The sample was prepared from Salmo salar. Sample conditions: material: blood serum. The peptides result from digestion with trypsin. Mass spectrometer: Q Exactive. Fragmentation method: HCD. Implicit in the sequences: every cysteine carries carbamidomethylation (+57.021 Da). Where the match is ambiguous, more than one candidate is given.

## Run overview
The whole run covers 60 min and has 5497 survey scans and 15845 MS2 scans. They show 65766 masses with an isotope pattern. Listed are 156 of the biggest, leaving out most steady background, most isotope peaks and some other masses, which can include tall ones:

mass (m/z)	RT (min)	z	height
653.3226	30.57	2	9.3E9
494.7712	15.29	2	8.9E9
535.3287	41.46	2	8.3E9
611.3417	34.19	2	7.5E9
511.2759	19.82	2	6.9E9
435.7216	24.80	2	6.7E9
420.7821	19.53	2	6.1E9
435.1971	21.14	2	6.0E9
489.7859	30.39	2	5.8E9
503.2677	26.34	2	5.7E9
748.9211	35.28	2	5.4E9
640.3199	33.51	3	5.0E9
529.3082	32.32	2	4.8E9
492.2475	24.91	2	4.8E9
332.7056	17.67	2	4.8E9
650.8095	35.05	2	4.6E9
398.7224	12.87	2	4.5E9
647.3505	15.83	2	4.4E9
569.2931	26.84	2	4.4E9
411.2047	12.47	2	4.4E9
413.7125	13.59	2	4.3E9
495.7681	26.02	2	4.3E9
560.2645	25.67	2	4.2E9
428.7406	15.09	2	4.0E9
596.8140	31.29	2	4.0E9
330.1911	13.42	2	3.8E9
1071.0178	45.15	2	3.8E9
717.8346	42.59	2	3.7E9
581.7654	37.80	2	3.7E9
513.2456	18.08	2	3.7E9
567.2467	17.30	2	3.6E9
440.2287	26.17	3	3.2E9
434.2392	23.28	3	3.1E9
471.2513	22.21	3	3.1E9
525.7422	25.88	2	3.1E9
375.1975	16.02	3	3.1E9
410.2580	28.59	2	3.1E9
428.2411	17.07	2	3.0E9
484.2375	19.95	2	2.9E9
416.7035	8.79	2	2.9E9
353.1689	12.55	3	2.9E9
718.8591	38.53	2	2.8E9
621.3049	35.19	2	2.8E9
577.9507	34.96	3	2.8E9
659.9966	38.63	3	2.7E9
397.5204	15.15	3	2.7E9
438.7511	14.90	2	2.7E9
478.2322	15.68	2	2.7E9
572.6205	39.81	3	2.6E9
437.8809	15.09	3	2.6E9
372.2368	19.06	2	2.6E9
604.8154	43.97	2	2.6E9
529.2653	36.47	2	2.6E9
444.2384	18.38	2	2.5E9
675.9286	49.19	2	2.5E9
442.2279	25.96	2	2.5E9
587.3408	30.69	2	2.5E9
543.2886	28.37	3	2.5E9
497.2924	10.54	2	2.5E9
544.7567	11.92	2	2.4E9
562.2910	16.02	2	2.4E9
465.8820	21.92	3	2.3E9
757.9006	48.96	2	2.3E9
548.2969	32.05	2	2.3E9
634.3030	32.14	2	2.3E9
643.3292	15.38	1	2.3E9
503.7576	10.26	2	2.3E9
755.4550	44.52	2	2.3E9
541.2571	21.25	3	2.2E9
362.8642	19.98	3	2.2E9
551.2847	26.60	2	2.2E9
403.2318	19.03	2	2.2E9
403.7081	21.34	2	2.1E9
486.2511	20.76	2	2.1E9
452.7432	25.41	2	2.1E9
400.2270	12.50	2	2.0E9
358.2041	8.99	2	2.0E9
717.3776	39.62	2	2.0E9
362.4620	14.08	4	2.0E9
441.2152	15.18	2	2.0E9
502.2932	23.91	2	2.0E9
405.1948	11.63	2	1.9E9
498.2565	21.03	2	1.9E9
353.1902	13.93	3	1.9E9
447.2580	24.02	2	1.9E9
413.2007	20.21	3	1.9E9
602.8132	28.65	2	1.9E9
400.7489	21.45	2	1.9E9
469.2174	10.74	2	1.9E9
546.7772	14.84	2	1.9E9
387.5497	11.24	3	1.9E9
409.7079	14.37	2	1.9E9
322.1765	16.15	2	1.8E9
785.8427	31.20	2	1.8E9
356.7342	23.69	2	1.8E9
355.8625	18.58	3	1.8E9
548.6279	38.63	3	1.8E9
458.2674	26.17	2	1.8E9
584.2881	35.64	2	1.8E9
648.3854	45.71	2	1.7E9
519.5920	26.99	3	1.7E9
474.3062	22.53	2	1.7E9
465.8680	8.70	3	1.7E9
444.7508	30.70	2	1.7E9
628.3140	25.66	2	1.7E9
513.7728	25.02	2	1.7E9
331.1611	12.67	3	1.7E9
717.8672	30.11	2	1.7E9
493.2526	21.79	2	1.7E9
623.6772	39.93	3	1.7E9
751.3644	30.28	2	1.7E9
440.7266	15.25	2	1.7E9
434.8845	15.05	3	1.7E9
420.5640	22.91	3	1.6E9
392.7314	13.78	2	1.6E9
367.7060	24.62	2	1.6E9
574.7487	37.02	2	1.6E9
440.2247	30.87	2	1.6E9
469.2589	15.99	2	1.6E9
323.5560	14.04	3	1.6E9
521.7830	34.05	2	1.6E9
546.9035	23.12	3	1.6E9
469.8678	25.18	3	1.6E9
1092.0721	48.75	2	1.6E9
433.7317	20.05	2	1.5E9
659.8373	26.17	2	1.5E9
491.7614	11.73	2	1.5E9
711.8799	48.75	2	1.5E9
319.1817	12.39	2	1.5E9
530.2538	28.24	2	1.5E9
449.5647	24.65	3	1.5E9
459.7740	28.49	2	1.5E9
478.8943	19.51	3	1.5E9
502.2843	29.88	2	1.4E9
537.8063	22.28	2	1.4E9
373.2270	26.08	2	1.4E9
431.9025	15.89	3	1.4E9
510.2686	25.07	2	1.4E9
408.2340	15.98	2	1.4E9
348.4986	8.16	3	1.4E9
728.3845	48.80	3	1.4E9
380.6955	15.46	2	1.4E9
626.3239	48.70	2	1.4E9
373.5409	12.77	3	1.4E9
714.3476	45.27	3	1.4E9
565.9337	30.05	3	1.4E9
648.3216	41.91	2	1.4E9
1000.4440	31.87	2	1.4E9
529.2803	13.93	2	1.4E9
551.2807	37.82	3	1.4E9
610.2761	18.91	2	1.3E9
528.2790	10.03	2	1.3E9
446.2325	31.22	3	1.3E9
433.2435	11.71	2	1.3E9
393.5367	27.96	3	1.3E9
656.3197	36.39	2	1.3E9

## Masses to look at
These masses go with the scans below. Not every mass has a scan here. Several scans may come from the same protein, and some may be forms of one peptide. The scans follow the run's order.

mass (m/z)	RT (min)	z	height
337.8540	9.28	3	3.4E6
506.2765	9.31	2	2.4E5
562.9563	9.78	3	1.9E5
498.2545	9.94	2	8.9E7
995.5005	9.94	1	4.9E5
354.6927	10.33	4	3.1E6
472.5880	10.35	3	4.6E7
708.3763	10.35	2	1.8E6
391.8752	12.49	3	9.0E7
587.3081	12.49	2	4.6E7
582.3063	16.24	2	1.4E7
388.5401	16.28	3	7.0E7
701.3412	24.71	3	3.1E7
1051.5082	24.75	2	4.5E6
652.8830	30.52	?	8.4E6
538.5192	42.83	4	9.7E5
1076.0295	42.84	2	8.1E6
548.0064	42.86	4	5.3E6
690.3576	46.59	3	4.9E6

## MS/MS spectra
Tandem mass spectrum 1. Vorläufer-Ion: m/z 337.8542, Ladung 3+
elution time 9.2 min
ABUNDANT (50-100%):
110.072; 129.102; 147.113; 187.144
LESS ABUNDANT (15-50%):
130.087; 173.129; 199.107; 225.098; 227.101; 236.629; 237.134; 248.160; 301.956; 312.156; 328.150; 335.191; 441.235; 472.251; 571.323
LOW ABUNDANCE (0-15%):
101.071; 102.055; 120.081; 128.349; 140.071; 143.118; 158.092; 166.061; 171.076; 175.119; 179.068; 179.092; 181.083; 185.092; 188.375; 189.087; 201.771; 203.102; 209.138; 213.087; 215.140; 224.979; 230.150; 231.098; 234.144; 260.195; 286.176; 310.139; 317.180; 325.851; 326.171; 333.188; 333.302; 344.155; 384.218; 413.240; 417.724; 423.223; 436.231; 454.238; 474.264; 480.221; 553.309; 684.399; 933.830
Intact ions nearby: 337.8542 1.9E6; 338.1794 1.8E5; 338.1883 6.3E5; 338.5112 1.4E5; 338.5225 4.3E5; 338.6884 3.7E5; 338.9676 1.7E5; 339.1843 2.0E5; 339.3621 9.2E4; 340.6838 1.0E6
Peak assignments: y_1+ 147.113; y_2+ 248.160; y_3+ 335.191; y_4+ 472.251; y_4++ 236.629; y_5+ 571.323; y_6+ 684.399; b_2+ 227.101; b_3+ 328.150; b_4+ 441.235; y_1-H2O+ 129.102; y_1-NH3+ 130.087; y_2-H2O+ 230.150; y_3-H2O+ 317.180; y_4-H2O+ 454.238; y_5-H2O+ 553.309; b_3-H2O+ 310.139; b_4-H2O+ 423.223; a_2+ 199.107; a_4+ 413.240; int ST-H2O 171.076; int TI-CO 187.144; int ST 189.087; int ET-CO 203.102; int VH-CO 209.138; int ET-H2O 213.087; int TI 215.140; int HS 225.098; int ET 231.098; int VH 237.134; imm(E) 102.055; imm(H) 110.072
Best match: PETIVHSTK
Conf.: 99%
Protein: Leucine-rich repeat-containing protein DDB_G0290503 isoform X1 (LOC106569441, A0ABM3CUI0)

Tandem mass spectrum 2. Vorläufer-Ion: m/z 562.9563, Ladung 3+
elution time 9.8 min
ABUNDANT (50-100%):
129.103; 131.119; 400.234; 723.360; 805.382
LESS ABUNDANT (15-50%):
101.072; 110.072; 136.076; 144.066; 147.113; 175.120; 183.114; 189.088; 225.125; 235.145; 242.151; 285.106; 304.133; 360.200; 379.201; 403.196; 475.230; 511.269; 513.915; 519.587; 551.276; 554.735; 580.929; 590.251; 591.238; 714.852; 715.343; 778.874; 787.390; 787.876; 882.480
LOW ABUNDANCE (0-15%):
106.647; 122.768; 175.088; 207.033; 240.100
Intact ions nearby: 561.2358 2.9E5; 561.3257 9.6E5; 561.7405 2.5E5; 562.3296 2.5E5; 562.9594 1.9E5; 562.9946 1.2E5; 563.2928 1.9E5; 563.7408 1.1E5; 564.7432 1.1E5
Peak assignments: y_1+ 175.120; y_3+ 360.200; y_4+ 475.230; y_5+ 590.251; y_7+ 805.382; y_7++ 403.196; y_12++ 723.360; y_13++ 787.390; b_2+ 242.151; b_7+ 882.480; y_12-NH3++ 714.852; y_13-NH3++ 778.874; b_2-NH3+ 225.125; imm(Q) 101.072
Best match: LQQQLRDSKDDNAR
Conf.: 98%
Protein: Leucine-rich repeat-containing protein DDB_G0290503 isoform X1 (LOC106569441, A0ABM3CUI0)

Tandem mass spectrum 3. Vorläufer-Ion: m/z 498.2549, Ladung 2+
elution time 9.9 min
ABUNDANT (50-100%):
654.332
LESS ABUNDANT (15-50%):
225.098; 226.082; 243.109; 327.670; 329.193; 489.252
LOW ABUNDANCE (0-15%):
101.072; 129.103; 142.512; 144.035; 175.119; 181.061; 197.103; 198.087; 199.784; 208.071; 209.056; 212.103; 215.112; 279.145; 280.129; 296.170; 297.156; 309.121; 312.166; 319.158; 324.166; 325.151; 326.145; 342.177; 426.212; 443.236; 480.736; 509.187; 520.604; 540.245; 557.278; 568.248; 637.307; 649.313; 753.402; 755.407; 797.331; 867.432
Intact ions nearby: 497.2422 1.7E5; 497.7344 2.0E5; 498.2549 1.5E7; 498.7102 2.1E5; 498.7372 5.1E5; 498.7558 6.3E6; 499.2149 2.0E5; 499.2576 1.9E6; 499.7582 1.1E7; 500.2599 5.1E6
Peak assignments: y_1+ 175.119; y_3+ 329.193; y_4+ 443.236; y_5+ 557.278; y_5++ 279.145; y_6+ 654.332; y_6++ 327.670; y_7+ 753.402; b_2+ 243.109; b_3+ 342.177; y_3-NH3+ 312.166; y_4-NH3+ 426.212; y_6-NH3+ 637.307; y_6-NH3++ 319.158; b_2-H2O+ 225.098; b_2-NH3+ 226.082; b_3-H2O+ 324.166; b_3-NH3+ 325.151; a_1+ 101.072; a_2+ 215.112; prec-H2O++ 489.252; int PN 212.103; int PNN 326.145
Best match: QNVPNNPGR
Conf.: 99%
Protein: Leucine-rich repeat-containing protein DDB_G0290503 isoform X1 (LOC106569441, A0ABM3CUI0)

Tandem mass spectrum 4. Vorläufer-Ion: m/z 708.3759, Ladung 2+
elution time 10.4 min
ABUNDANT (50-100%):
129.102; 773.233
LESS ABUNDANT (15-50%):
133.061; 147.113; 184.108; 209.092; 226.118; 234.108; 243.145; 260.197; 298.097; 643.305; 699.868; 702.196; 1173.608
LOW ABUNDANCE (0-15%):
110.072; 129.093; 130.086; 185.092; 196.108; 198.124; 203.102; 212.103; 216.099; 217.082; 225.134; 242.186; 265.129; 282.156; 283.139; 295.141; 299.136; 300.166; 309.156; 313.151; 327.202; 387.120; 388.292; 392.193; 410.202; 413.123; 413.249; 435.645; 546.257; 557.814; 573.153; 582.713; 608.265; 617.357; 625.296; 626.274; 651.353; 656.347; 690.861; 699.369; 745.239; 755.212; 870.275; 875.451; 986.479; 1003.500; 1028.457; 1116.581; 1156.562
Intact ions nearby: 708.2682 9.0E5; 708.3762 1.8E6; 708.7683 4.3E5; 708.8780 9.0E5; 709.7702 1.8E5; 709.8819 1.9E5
Peak assignments: y_1+ 147.113; y_2+ 260.197; y_3+ 388.292; y_5+ 617.357; y_7+ 875.451; y_8+ 1003.500; y_9+ 1116.581; y_10+ 1173.608; y_11++ 651.353; b_2+ 243.145; b_3+ 300.166; b_4+ 413.249; b_9+ 1028.457; b_10+ 1156.562; y_1-H2O+ 129.102; y_1-NH3+ 130.086; y_2-H2O+ 242.186; y_8-NH3+ 986.479; b_2-H2O+ 225.134; b_2-NH3+ 226.118; b_3-H2O+ 282.156; b_3-NH3+ 283.139; prec-H2O++ 699.369; prec-NH3++ 699.868
Best match: NKGLQEENDKLK
Conf.: 99%
Protein: Leucine-rich repeat-containing protein DDB_G0290503 isoform X1 (LOC106569441, A0ABM3CUI0)
Further peaks fit a co-eluting peptide: CHDCEAPPNTTN, charge 2, m/z 708.27; its peaks: y_1+ 133.061; y_2+ 234.108; b_2+ 298.097; b_3+ 413.123; b_4+ 573.153; y_6+ 643.305; b_5+ 702.196; b_6+ 773.233

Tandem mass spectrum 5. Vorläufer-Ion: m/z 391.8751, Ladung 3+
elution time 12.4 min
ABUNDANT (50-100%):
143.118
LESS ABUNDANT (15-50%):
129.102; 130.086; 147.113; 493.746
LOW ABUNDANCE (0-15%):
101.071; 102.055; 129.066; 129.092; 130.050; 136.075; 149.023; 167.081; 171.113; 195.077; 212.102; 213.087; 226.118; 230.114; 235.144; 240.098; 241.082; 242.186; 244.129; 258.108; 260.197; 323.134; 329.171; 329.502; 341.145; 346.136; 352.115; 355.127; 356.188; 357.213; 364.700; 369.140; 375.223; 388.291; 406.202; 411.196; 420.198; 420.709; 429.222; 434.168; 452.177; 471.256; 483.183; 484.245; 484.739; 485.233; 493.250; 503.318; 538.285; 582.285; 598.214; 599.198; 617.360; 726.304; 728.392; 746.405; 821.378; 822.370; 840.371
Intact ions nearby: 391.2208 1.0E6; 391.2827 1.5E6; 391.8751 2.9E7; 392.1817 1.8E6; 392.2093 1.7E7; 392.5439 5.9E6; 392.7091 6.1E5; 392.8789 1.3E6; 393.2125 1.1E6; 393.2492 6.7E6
Compared with scan 4, the neutral mass is about 242.13 Da lighter. The peaks in common include scan 4's y_1+, y_2+, y_3+ and y_5+. Moved by the same mass: that scan's b_4+ to 171.113 (b_2+ here).
Peak assignments: y_1+ 147.113; y_2+ 260.197; y_3+ 388.291; y_4+ 503.318; y_5+ 617.360; y_6+ 746.405; b_2+ 171.113; y_1-H2O+ 129.102; y_1-NH3+ 130.086; y_2-H2O+ 242.186; y_6-H2O+ 728.392; y_6-H2O++ 364.700; y_7-H2O++ 429.222; y_8-H2O++ 493.250; y_8-NH3++ 493.746; a_2+ 143.118; int QE-CO 230.114; int QE-H2O 240.098; int DK 244.129; int QE 258.108; int DKL 357.213; int NDKL 471.256; imm(Q) 101.071; imm(E) 102.055
Best match: GLQEENDKLK
Conf.: 99%
Protein: Leucine-rich repeat-containing protein DDB_G0290503 isoform X1 (LOC106569441, A0ABM3CUI0)

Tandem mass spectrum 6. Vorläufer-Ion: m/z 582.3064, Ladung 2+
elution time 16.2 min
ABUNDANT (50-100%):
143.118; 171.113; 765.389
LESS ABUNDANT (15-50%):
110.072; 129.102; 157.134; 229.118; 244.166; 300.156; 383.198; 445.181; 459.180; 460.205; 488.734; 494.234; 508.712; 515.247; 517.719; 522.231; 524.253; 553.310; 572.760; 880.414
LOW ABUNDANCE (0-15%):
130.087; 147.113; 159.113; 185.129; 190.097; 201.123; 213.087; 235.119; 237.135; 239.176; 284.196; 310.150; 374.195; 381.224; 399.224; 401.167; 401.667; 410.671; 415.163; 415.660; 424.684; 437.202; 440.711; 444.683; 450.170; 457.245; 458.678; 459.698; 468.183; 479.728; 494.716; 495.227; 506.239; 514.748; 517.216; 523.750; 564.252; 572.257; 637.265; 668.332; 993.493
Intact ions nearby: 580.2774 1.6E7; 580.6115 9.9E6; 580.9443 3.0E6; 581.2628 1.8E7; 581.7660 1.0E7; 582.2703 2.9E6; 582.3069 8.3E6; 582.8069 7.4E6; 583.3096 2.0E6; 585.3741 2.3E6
Peak assignments: y_1+ 147.113; y_2+ 244.166; y_3+ 381.224; y_5+ 553.310; y_6+ 668.332; y_7+ 765.389; y_7++ 383.198; y_8+ 880.414; y_8++ 440.711; y_9+ 993.493; b_2+ 171.113; b_3+ 284.196; b_4+ 399.224; y_1-H2O+ 129.102; y_1-NH3+ 130.087; y_7-H2O++ 374.195; y_10-NH3++ 524.253; a_2+ 143.118; int AL-CO 157.134; int AL 185.129; int LD-CO 201.123; int DP 213.087; int LD 229.118; int HP 235.119; int ALD 300.156; int TAH 310.150; int PDTAH 522.231; imm(H) 110.072
Best match: VALDPDTAHPK
Conf.: 99%
Protein: Leucine-rich repeat-containing protein DDB_G0290503 isoform X1 (LOC106569441, A0ABM3CUI0)

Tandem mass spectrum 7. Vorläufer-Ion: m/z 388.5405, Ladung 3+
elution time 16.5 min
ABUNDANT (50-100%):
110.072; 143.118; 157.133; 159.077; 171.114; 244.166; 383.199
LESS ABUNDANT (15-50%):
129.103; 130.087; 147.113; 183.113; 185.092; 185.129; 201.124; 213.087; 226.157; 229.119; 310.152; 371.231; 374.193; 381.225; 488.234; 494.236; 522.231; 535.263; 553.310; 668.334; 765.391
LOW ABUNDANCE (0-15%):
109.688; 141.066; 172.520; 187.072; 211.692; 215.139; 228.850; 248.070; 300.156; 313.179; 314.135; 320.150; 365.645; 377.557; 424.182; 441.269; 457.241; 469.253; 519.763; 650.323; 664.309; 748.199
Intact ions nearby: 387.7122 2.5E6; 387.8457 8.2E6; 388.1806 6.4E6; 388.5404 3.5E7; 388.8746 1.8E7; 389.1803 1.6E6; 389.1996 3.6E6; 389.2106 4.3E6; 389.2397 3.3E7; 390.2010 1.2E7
The same neutral mass as scan 6, in a different charge state and at about the same time. Recurring here: scan 6's b_2+, y_1+, y_2+, y_3+, y_5+, y_6+, y_7+ and y_7++.
Peak assignments: y_1+ 147.113; y_2+ 244.166; y_3+ 381.225; y_5+ 553.310; y_6+ 668.334; y_7+ 765.391; y_7++ 383.199; b_2+ 171.114; y_1-H2O+ 129.103; y_1-NH3+ 130.087; y_2-H2O+ 226.157; y_6-H2O+ 650.323; y_7-H2O++ 374.193; a_2+ 143.118; int AL-CO 157.133; int DP-CO 185.092; int AL 185.129; int LD-CO 201.124; int DP 213.087; int LD 229.119; int ALD 300.156; int TAH 310.152; int PDT 314.135; int PDTAH 522.231; imm(H) 110.072
Best match: VALDPDTAHPK
Conf.: 99%
Protein: Leucine-rich repeat-containing protein DDB_G0290503 isoform X1 (LOC106569441, A0ABM3CUI0)

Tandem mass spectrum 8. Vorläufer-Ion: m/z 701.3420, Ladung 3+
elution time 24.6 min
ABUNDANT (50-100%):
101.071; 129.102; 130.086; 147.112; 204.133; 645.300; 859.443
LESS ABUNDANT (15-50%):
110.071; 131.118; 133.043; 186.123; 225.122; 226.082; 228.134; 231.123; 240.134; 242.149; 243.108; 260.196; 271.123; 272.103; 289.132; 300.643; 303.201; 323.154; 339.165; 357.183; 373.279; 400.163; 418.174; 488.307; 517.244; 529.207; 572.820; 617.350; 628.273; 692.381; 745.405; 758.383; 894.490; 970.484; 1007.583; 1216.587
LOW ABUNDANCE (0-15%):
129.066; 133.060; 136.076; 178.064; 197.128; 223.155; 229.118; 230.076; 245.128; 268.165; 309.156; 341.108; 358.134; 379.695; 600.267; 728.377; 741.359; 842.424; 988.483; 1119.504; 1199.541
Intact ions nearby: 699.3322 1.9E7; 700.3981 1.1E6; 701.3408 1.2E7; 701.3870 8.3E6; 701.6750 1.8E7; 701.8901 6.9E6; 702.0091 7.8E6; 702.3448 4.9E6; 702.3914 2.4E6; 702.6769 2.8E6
Peak assignments: y_1+ 147.112; y_2+ 260.196; y_3+ 373.279; y_4+ 488.307; y_5+ 617.350; y_6+ 745.405; y_7+ 859.443; b_2+ 289.132; b_3+ 418.174; b_4+ 517.244; b_5+ 645.300; b_5++ 323.154; b_6+ 758.383; b_6++ 379.695; y_1-H2O+ 129.102; y_1-NH3+ 130.086; y_6-NH3+ 728.377; y_7-NH3+ 842.424; y_8-NH3+ 970.484; y_10-NH3+ 1199.541; b_2-H2O+ 271.123; b_2-NH3+ 272.103; b_3-H2O+ 400.163; b_5-NH3+ 628.273; b_6-NH3+ 741.359; a_1+ 133.043; int VQ 228.134; int EV 229.118; int ND 230.076; int QL 242.149; int QN 243.108; int QND 358.134; imm(Q) 101.071
Best match: CKEVQLQNDQNQEDLLK
Conf.: 99%
Protein: Leucine-rich repeat-containing protein DDB_G0290503 isoform X1 (LOC106569441, A0ABM3CUI0)

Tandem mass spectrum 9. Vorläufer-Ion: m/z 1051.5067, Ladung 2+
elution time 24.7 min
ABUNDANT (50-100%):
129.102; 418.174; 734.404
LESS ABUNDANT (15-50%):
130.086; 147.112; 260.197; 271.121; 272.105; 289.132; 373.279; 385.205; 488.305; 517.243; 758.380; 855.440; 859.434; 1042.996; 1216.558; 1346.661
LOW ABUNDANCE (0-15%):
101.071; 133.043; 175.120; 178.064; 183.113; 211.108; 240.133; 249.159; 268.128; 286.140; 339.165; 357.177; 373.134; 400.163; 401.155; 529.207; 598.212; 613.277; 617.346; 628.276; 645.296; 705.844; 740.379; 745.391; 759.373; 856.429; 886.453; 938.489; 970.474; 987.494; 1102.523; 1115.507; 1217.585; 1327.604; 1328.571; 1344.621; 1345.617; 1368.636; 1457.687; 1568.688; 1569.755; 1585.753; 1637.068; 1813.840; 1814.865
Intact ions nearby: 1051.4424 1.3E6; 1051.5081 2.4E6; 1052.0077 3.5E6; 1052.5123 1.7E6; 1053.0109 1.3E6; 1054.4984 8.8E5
Same neutral mass as scan 8, in a different charge state and at about the same time. The peaks in common include that scan's b_6+, y_1+, y_2+, y_3+, y_4+, y_5+, y_6+ and y_7+.
Peak assignments: y_1+ 147.112; y_2+ 260.197; y_3+ 373.279; y_4+ 488.305; y_5+ 617.346; y_6+ 745.391; y_7+ 859.434; y_8+ 987.494; y_9+ 1102.523; y_10+ 1216.558; y_11+ 1344.621; y_12+ 1457.687; y_13+ 1585.753; b_2+ 289.132; b_3+ 418.174; b_4+ 517.243; b_5+ 645.296; b_6+ 758.380; b_7+ 886.453; b_9+ 1115.507; y_1-H2O+ 129.102; y_1-NH3+ 130.086; y_8-NH3+ 970.474; y_11-NH3+ 1327.604; b_2-H2O+ 271.121; b_2-NH3+ 272.105; b_3-H2O+ 400.163; b_3-NH3+ 401.155; b_5-NH3+ 628.276; b_6-H2O+ 740.379; b_10-H2O++ 613.277; a_1+ 133.043; prec-NH3++ 1042.996; int EVQ-H2O 339.165; int EVQ 357.177; int QED 373.134; imm(Q) 101.071; y_11+ iso1 1345.617
Best match: CKEVQLQNDQNQEDLLK
Conf.: 90%
Protein: Leucine-rich repeat-containing protein DDB_G0290503 isoform X1 (LOC106569441, A0ABM3CUI0)

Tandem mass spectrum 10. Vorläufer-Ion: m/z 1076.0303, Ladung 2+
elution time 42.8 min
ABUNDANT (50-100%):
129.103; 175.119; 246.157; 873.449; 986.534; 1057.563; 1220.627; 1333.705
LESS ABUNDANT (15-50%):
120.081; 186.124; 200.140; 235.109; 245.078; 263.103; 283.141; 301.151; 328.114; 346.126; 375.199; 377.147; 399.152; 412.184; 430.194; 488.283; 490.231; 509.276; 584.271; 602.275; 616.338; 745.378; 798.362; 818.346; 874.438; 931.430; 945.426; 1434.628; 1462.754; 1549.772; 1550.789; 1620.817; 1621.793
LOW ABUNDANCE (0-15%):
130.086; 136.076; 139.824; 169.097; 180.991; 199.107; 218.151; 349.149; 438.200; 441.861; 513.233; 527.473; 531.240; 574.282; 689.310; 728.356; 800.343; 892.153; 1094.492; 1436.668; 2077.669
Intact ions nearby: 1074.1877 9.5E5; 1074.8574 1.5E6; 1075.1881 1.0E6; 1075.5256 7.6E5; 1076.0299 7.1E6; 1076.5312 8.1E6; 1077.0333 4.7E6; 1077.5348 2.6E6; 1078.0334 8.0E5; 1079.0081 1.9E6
Peak assignments: y_1+ 175.119; y_2+ 246.157; y_3+ 375.199; y_4+ 488.283; y_5+ 616.338; y_6+ 745.378; y_7+ 873.449; y_8+ 986.534; y_9+ 1057.563; y_10+ 1220.627; y_11+ 1333.705; y_12+ 1462.754; y_13+ 1549.772; y_14+ 1620.817; b_2+ 186.124; b_3+ 301.151; b_4+ 430.194; b_5+ 531.240; b_6+ 602.275; b_7+ 689.310; b_8+ 818.346; b_9+ 931.430; b_10+ 1094.492; y_6-NH3+ 728.356; b_2-NH3+ 169.097; b_3-H2O+ 283.141; b_4-H2O+ 412.184; b_5-H2O+ 513.233; b_6-H2O+ 584.271; b_8-H2O+ 800.343; a_6+ 574.282; int YA 235.109; int DE 245.078; int DET-H2O 328.114; int DET 346.126; imm(Y) 136.076
Best match: GKDETASEIYALQEQLEAR
Conf.: 99%
Protein: Leucine-rich repeat-containing protein DDB_G0290503 isoform X1 (LOC106569441, A0ABM3CUI0)

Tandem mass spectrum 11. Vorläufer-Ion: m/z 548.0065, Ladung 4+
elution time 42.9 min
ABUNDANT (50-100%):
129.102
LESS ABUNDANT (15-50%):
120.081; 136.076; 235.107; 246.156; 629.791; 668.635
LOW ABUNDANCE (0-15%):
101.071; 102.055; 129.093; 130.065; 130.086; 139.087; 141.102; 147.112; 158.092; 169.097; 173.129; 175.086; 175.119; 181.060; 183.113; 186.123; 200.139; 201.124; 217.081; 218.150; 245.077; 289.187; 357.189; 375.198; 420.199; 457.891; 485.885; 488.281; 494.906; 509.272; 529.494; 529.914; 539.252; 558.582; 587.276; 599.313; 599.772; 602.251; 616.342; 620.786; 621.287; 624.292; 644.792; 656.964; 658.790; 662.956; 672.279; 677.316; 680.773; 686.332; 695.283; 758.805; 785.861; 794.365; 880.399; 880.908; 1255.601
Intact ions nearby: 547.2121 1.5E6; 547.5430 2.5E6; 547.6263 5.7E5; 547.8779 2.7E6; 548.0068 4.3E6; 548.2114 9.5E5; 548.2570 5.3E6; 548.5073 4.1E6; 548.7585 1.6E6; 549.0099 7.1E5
Peak assignments: none
Best match: unknown

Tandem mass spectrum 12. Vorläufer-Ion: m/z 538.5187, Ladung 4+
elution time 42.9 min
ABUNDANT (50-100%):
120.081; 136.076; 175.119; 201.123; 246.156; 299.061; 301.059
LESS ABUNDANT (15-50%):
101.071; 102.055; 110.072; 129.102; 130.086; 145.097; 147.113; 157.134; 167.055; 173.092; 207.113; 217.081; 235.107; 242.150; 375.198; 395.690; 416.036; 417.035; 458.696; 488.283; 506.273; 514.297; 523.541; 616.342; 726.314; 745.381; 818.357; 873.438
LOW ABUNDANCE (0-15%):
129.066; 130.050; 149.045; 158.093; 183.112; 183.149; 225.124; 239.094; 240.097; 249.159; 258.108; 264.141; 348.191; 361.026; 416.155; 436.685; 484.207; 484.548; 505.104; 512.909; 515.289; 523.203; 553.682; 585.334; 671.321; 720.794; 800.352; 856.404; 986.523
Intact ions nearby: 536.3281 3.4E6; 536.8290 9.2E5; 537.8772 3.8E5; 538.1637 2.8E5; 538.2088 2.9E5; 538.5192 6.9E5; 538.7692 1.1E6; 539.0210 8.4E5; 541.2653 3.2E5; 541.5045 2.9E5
The same neutral mass as scan 10, at another charge and at about the same time. Shared peaks include that scan's y_1+, y_2+, y_3+, y_4+, y_5+, y_6+, y_7+ and y_8+.
Peak assignments: y_1+ 175.119; y_2+ 246.156; y_3+ 375.198; y_4+ 488.283; y_5+ 616.342; y_6+ 745.381; y_7+ 873.438; y_8+ 986.523; b_8+ 818.357; y_1-NH3+ 158.093; b_8-H2O+ 800.352; int IYA 348.191; imm(Q) 101.071; imm(E) 102.055; imm(Y) 136.076
Best match: GKDETASEIYALQEQLEAR
Conf.: 99%
Protein: Leucine-rich repeat-containing protein DDB_G0290503 isoform X1 (LOC106569441, A0ABM3CUI0)

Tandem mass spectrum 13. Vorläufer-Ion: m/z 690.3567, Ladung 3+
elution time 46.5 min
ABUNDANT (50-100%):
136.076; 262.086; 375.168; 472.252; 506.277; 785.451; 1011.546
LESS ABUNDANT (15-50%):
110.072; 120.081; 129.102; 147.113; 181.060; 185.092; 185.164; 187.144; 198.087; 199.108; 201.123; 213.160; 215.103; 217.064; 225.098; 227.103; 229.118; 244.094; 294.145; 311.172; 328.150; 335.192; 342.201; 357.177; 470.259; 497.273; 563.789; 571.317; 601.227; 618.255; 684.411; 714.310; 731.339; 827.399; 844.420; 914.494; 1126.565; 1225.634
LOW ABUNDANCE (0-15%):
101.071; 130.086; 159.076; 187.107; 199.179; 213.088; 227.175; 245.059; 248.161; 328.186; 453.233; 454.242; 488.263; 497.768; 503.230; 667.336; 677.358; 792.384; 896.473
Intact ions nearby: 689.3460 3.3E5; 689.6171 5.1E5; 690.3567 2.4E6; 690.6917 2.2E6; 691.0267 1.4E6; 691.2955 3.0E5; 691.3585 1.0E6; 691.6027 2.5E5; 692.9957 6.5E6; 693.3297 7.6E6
Relative to scan 1, the neutral mass is about 1057.51 Da heavier. The peaks in common include scan 1's y_1+, y_2+, y_3+, y_4+ and y_5+.
Peak assignments: y_1+ 147.113; y_2+ 248.161; y_3+ 335.192; y_4+ 472.252; y_5+ 571.317; y_7+ 785.451; y_8+ 914.494; y_9+ 1011.546; y_9++ 506.277; y_10+ 1126.565; y_10++ 563.789; y_11+ 1225.634; b_2+ 262.086; b_3+ 375.168; b_4+ 503.230; b_5+ 618.255; b_6+ 731.339; b_7+ 844.420; y_1-H2O+ 129.102; y_1-NH3+ 130.086; y_4-H2O+ 454.242; y_9-H2O++ 497.273; y_9-NH3++ 497.768; b_2-CH4SO+ 198.087; b_2-NH3+ 245.059; b_3-CH4SO+ 311.172; b_5-NH3+ 601.227; b_6-CH4SO+ 667.336; b_6-NH3+ 714.310; b_7-NH3+ 827.399; int DP-CO 185.092; int LV-CO 185.164; int VD-CO 187.107; int PE-CO 199.108; int LL-CO 199.179; int DL-CO 201.123; int DP 213.088; int LV 213.160; int VD 215.103; int HS 225.098; int PE 227.103; int LL 227.175; int DL 229.118; int QD 244.094; int PET 328.150; int LVD 328.186; int DLL 342.201; int LQD 357.177; int LQDL 470.259; int PETIVH 677.358; imm(Q) 101.071; imm(H) 110.072
Best match: M(ox)NLQDLLVDPETIVHSTK
Conf.: 99%
Protein: Leucine-rich repeat-containing protein DDB_G0290503 isoform X1 (LOC106569441, A0ABM3CUI0)

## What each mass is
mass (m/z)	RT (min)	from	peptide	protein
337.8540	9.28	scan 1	PETIVHSTK	Leucine-rich repeat-containing protein DDB_G0290503 isoform X1 (A0ABM3CUI0)
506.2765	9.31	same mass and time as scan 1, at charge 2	PETIVHSTK	Leucine-rich repeat-containing protein DDB_G0290503 isoform X1 (A0ABM3CUI0)
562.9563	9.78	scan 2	LQQQLRDSKDDNAR	Leucine-rich repeat-containing protein DDB_G0290503 isoform X1 (A0ABM3CUI0)
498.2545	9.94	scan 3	QNVPNNPGR	Leucine-rich repeat-containing protein DDB_G0290503 isoform X1 (A0ABM3CUI0)
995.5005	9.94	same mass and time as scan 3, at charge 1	QNVPNNPGR	Leucine-rich repeat-containing protein DDB_G0290503 isoform X1 (A0ABM3CUI0)
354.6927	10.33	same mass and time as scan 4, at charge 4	NKGLQEENDKLK	Leucine-rich repeat-containing protein DDB_G0290503 isoform X1 (A0ABM3CUI0)
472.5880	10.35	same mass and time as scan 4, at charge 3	NKGLQEENDKLK	Leucine-rich repeat-containing protein DDB_G0290503 isoform X1 (A0ABM3CUI0)
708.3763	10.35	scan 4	NKGLQEENDKLK	Leucine-rich repeat-containing protein DDB_G0290503 isoform X1 (A0ABM3CUI0)
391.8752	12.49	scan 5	GLQEENDKLK	Leucine-rich repeat-containing protein DDB_G0290503 isoform X1 (A0ABM3CUI0)
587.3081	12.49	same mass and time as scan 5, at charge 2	GLQEENDKLK	Leucine-rich repeat-containing protein DDB_G0290503 isoform X1 (A0ABM3CUI0)
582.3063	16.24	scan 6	VALDPDTAHPK	Leucine-rich repeat-containing protein DDB_G0290503 isoform X1 (A0ABM3CUI0)
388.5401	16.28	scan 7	VALDPDTAHPK	Leucine-rich repeat-containing protein DDB_G0290503 isoform X1 (A0ABM3CUI0)
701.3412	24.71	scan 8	CKEVQLQNDQNQEDLLK	Leucine-rich repeat-containing protein DDB_G0290503 isoform X1 (A0ABM3CUI0)
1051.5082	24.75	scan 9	CKEVQLQNDQNQEDLLK	Leucine-rich repeat-containing protein DDB_G0290503 isoform X1 (A0ABM3CUI0)
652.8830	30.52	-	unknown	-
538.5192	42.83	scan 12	GKDETASEIYALQEQLEAR	Leucine-rich repeat-containing protein DDB_G0290503 isoform X1 (A0ABM3CUI0)
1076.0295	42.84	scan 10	GKDETASEIYALQEQLEAR	Leucine-rich repeat-containing protein DDB_G0290503 isoform X1 (A0ABM3CUI0)
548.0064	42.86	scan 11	unknown	-
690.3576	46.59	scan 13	M(ox)NLQDLLVDPETIVHSTK	Leucine-rich repeat-containing protein DDB_G0290503 isoform X1 (A0ABM3CUI0)

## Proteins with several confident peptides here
- Scans 1, 2, 3, 4, 5, 6, 7, 8, 9, 10, 12 and 13: 9 peptides of Leucine-rich repeat-containing protein DDB_G0290503 isoform X1 (LOC106569441, A0ABM3CUI0). These scans cover residues 1370-1388, 2062-2078, 2093-2106, 2111-2151 and 2168-2176 of its 2322 residues.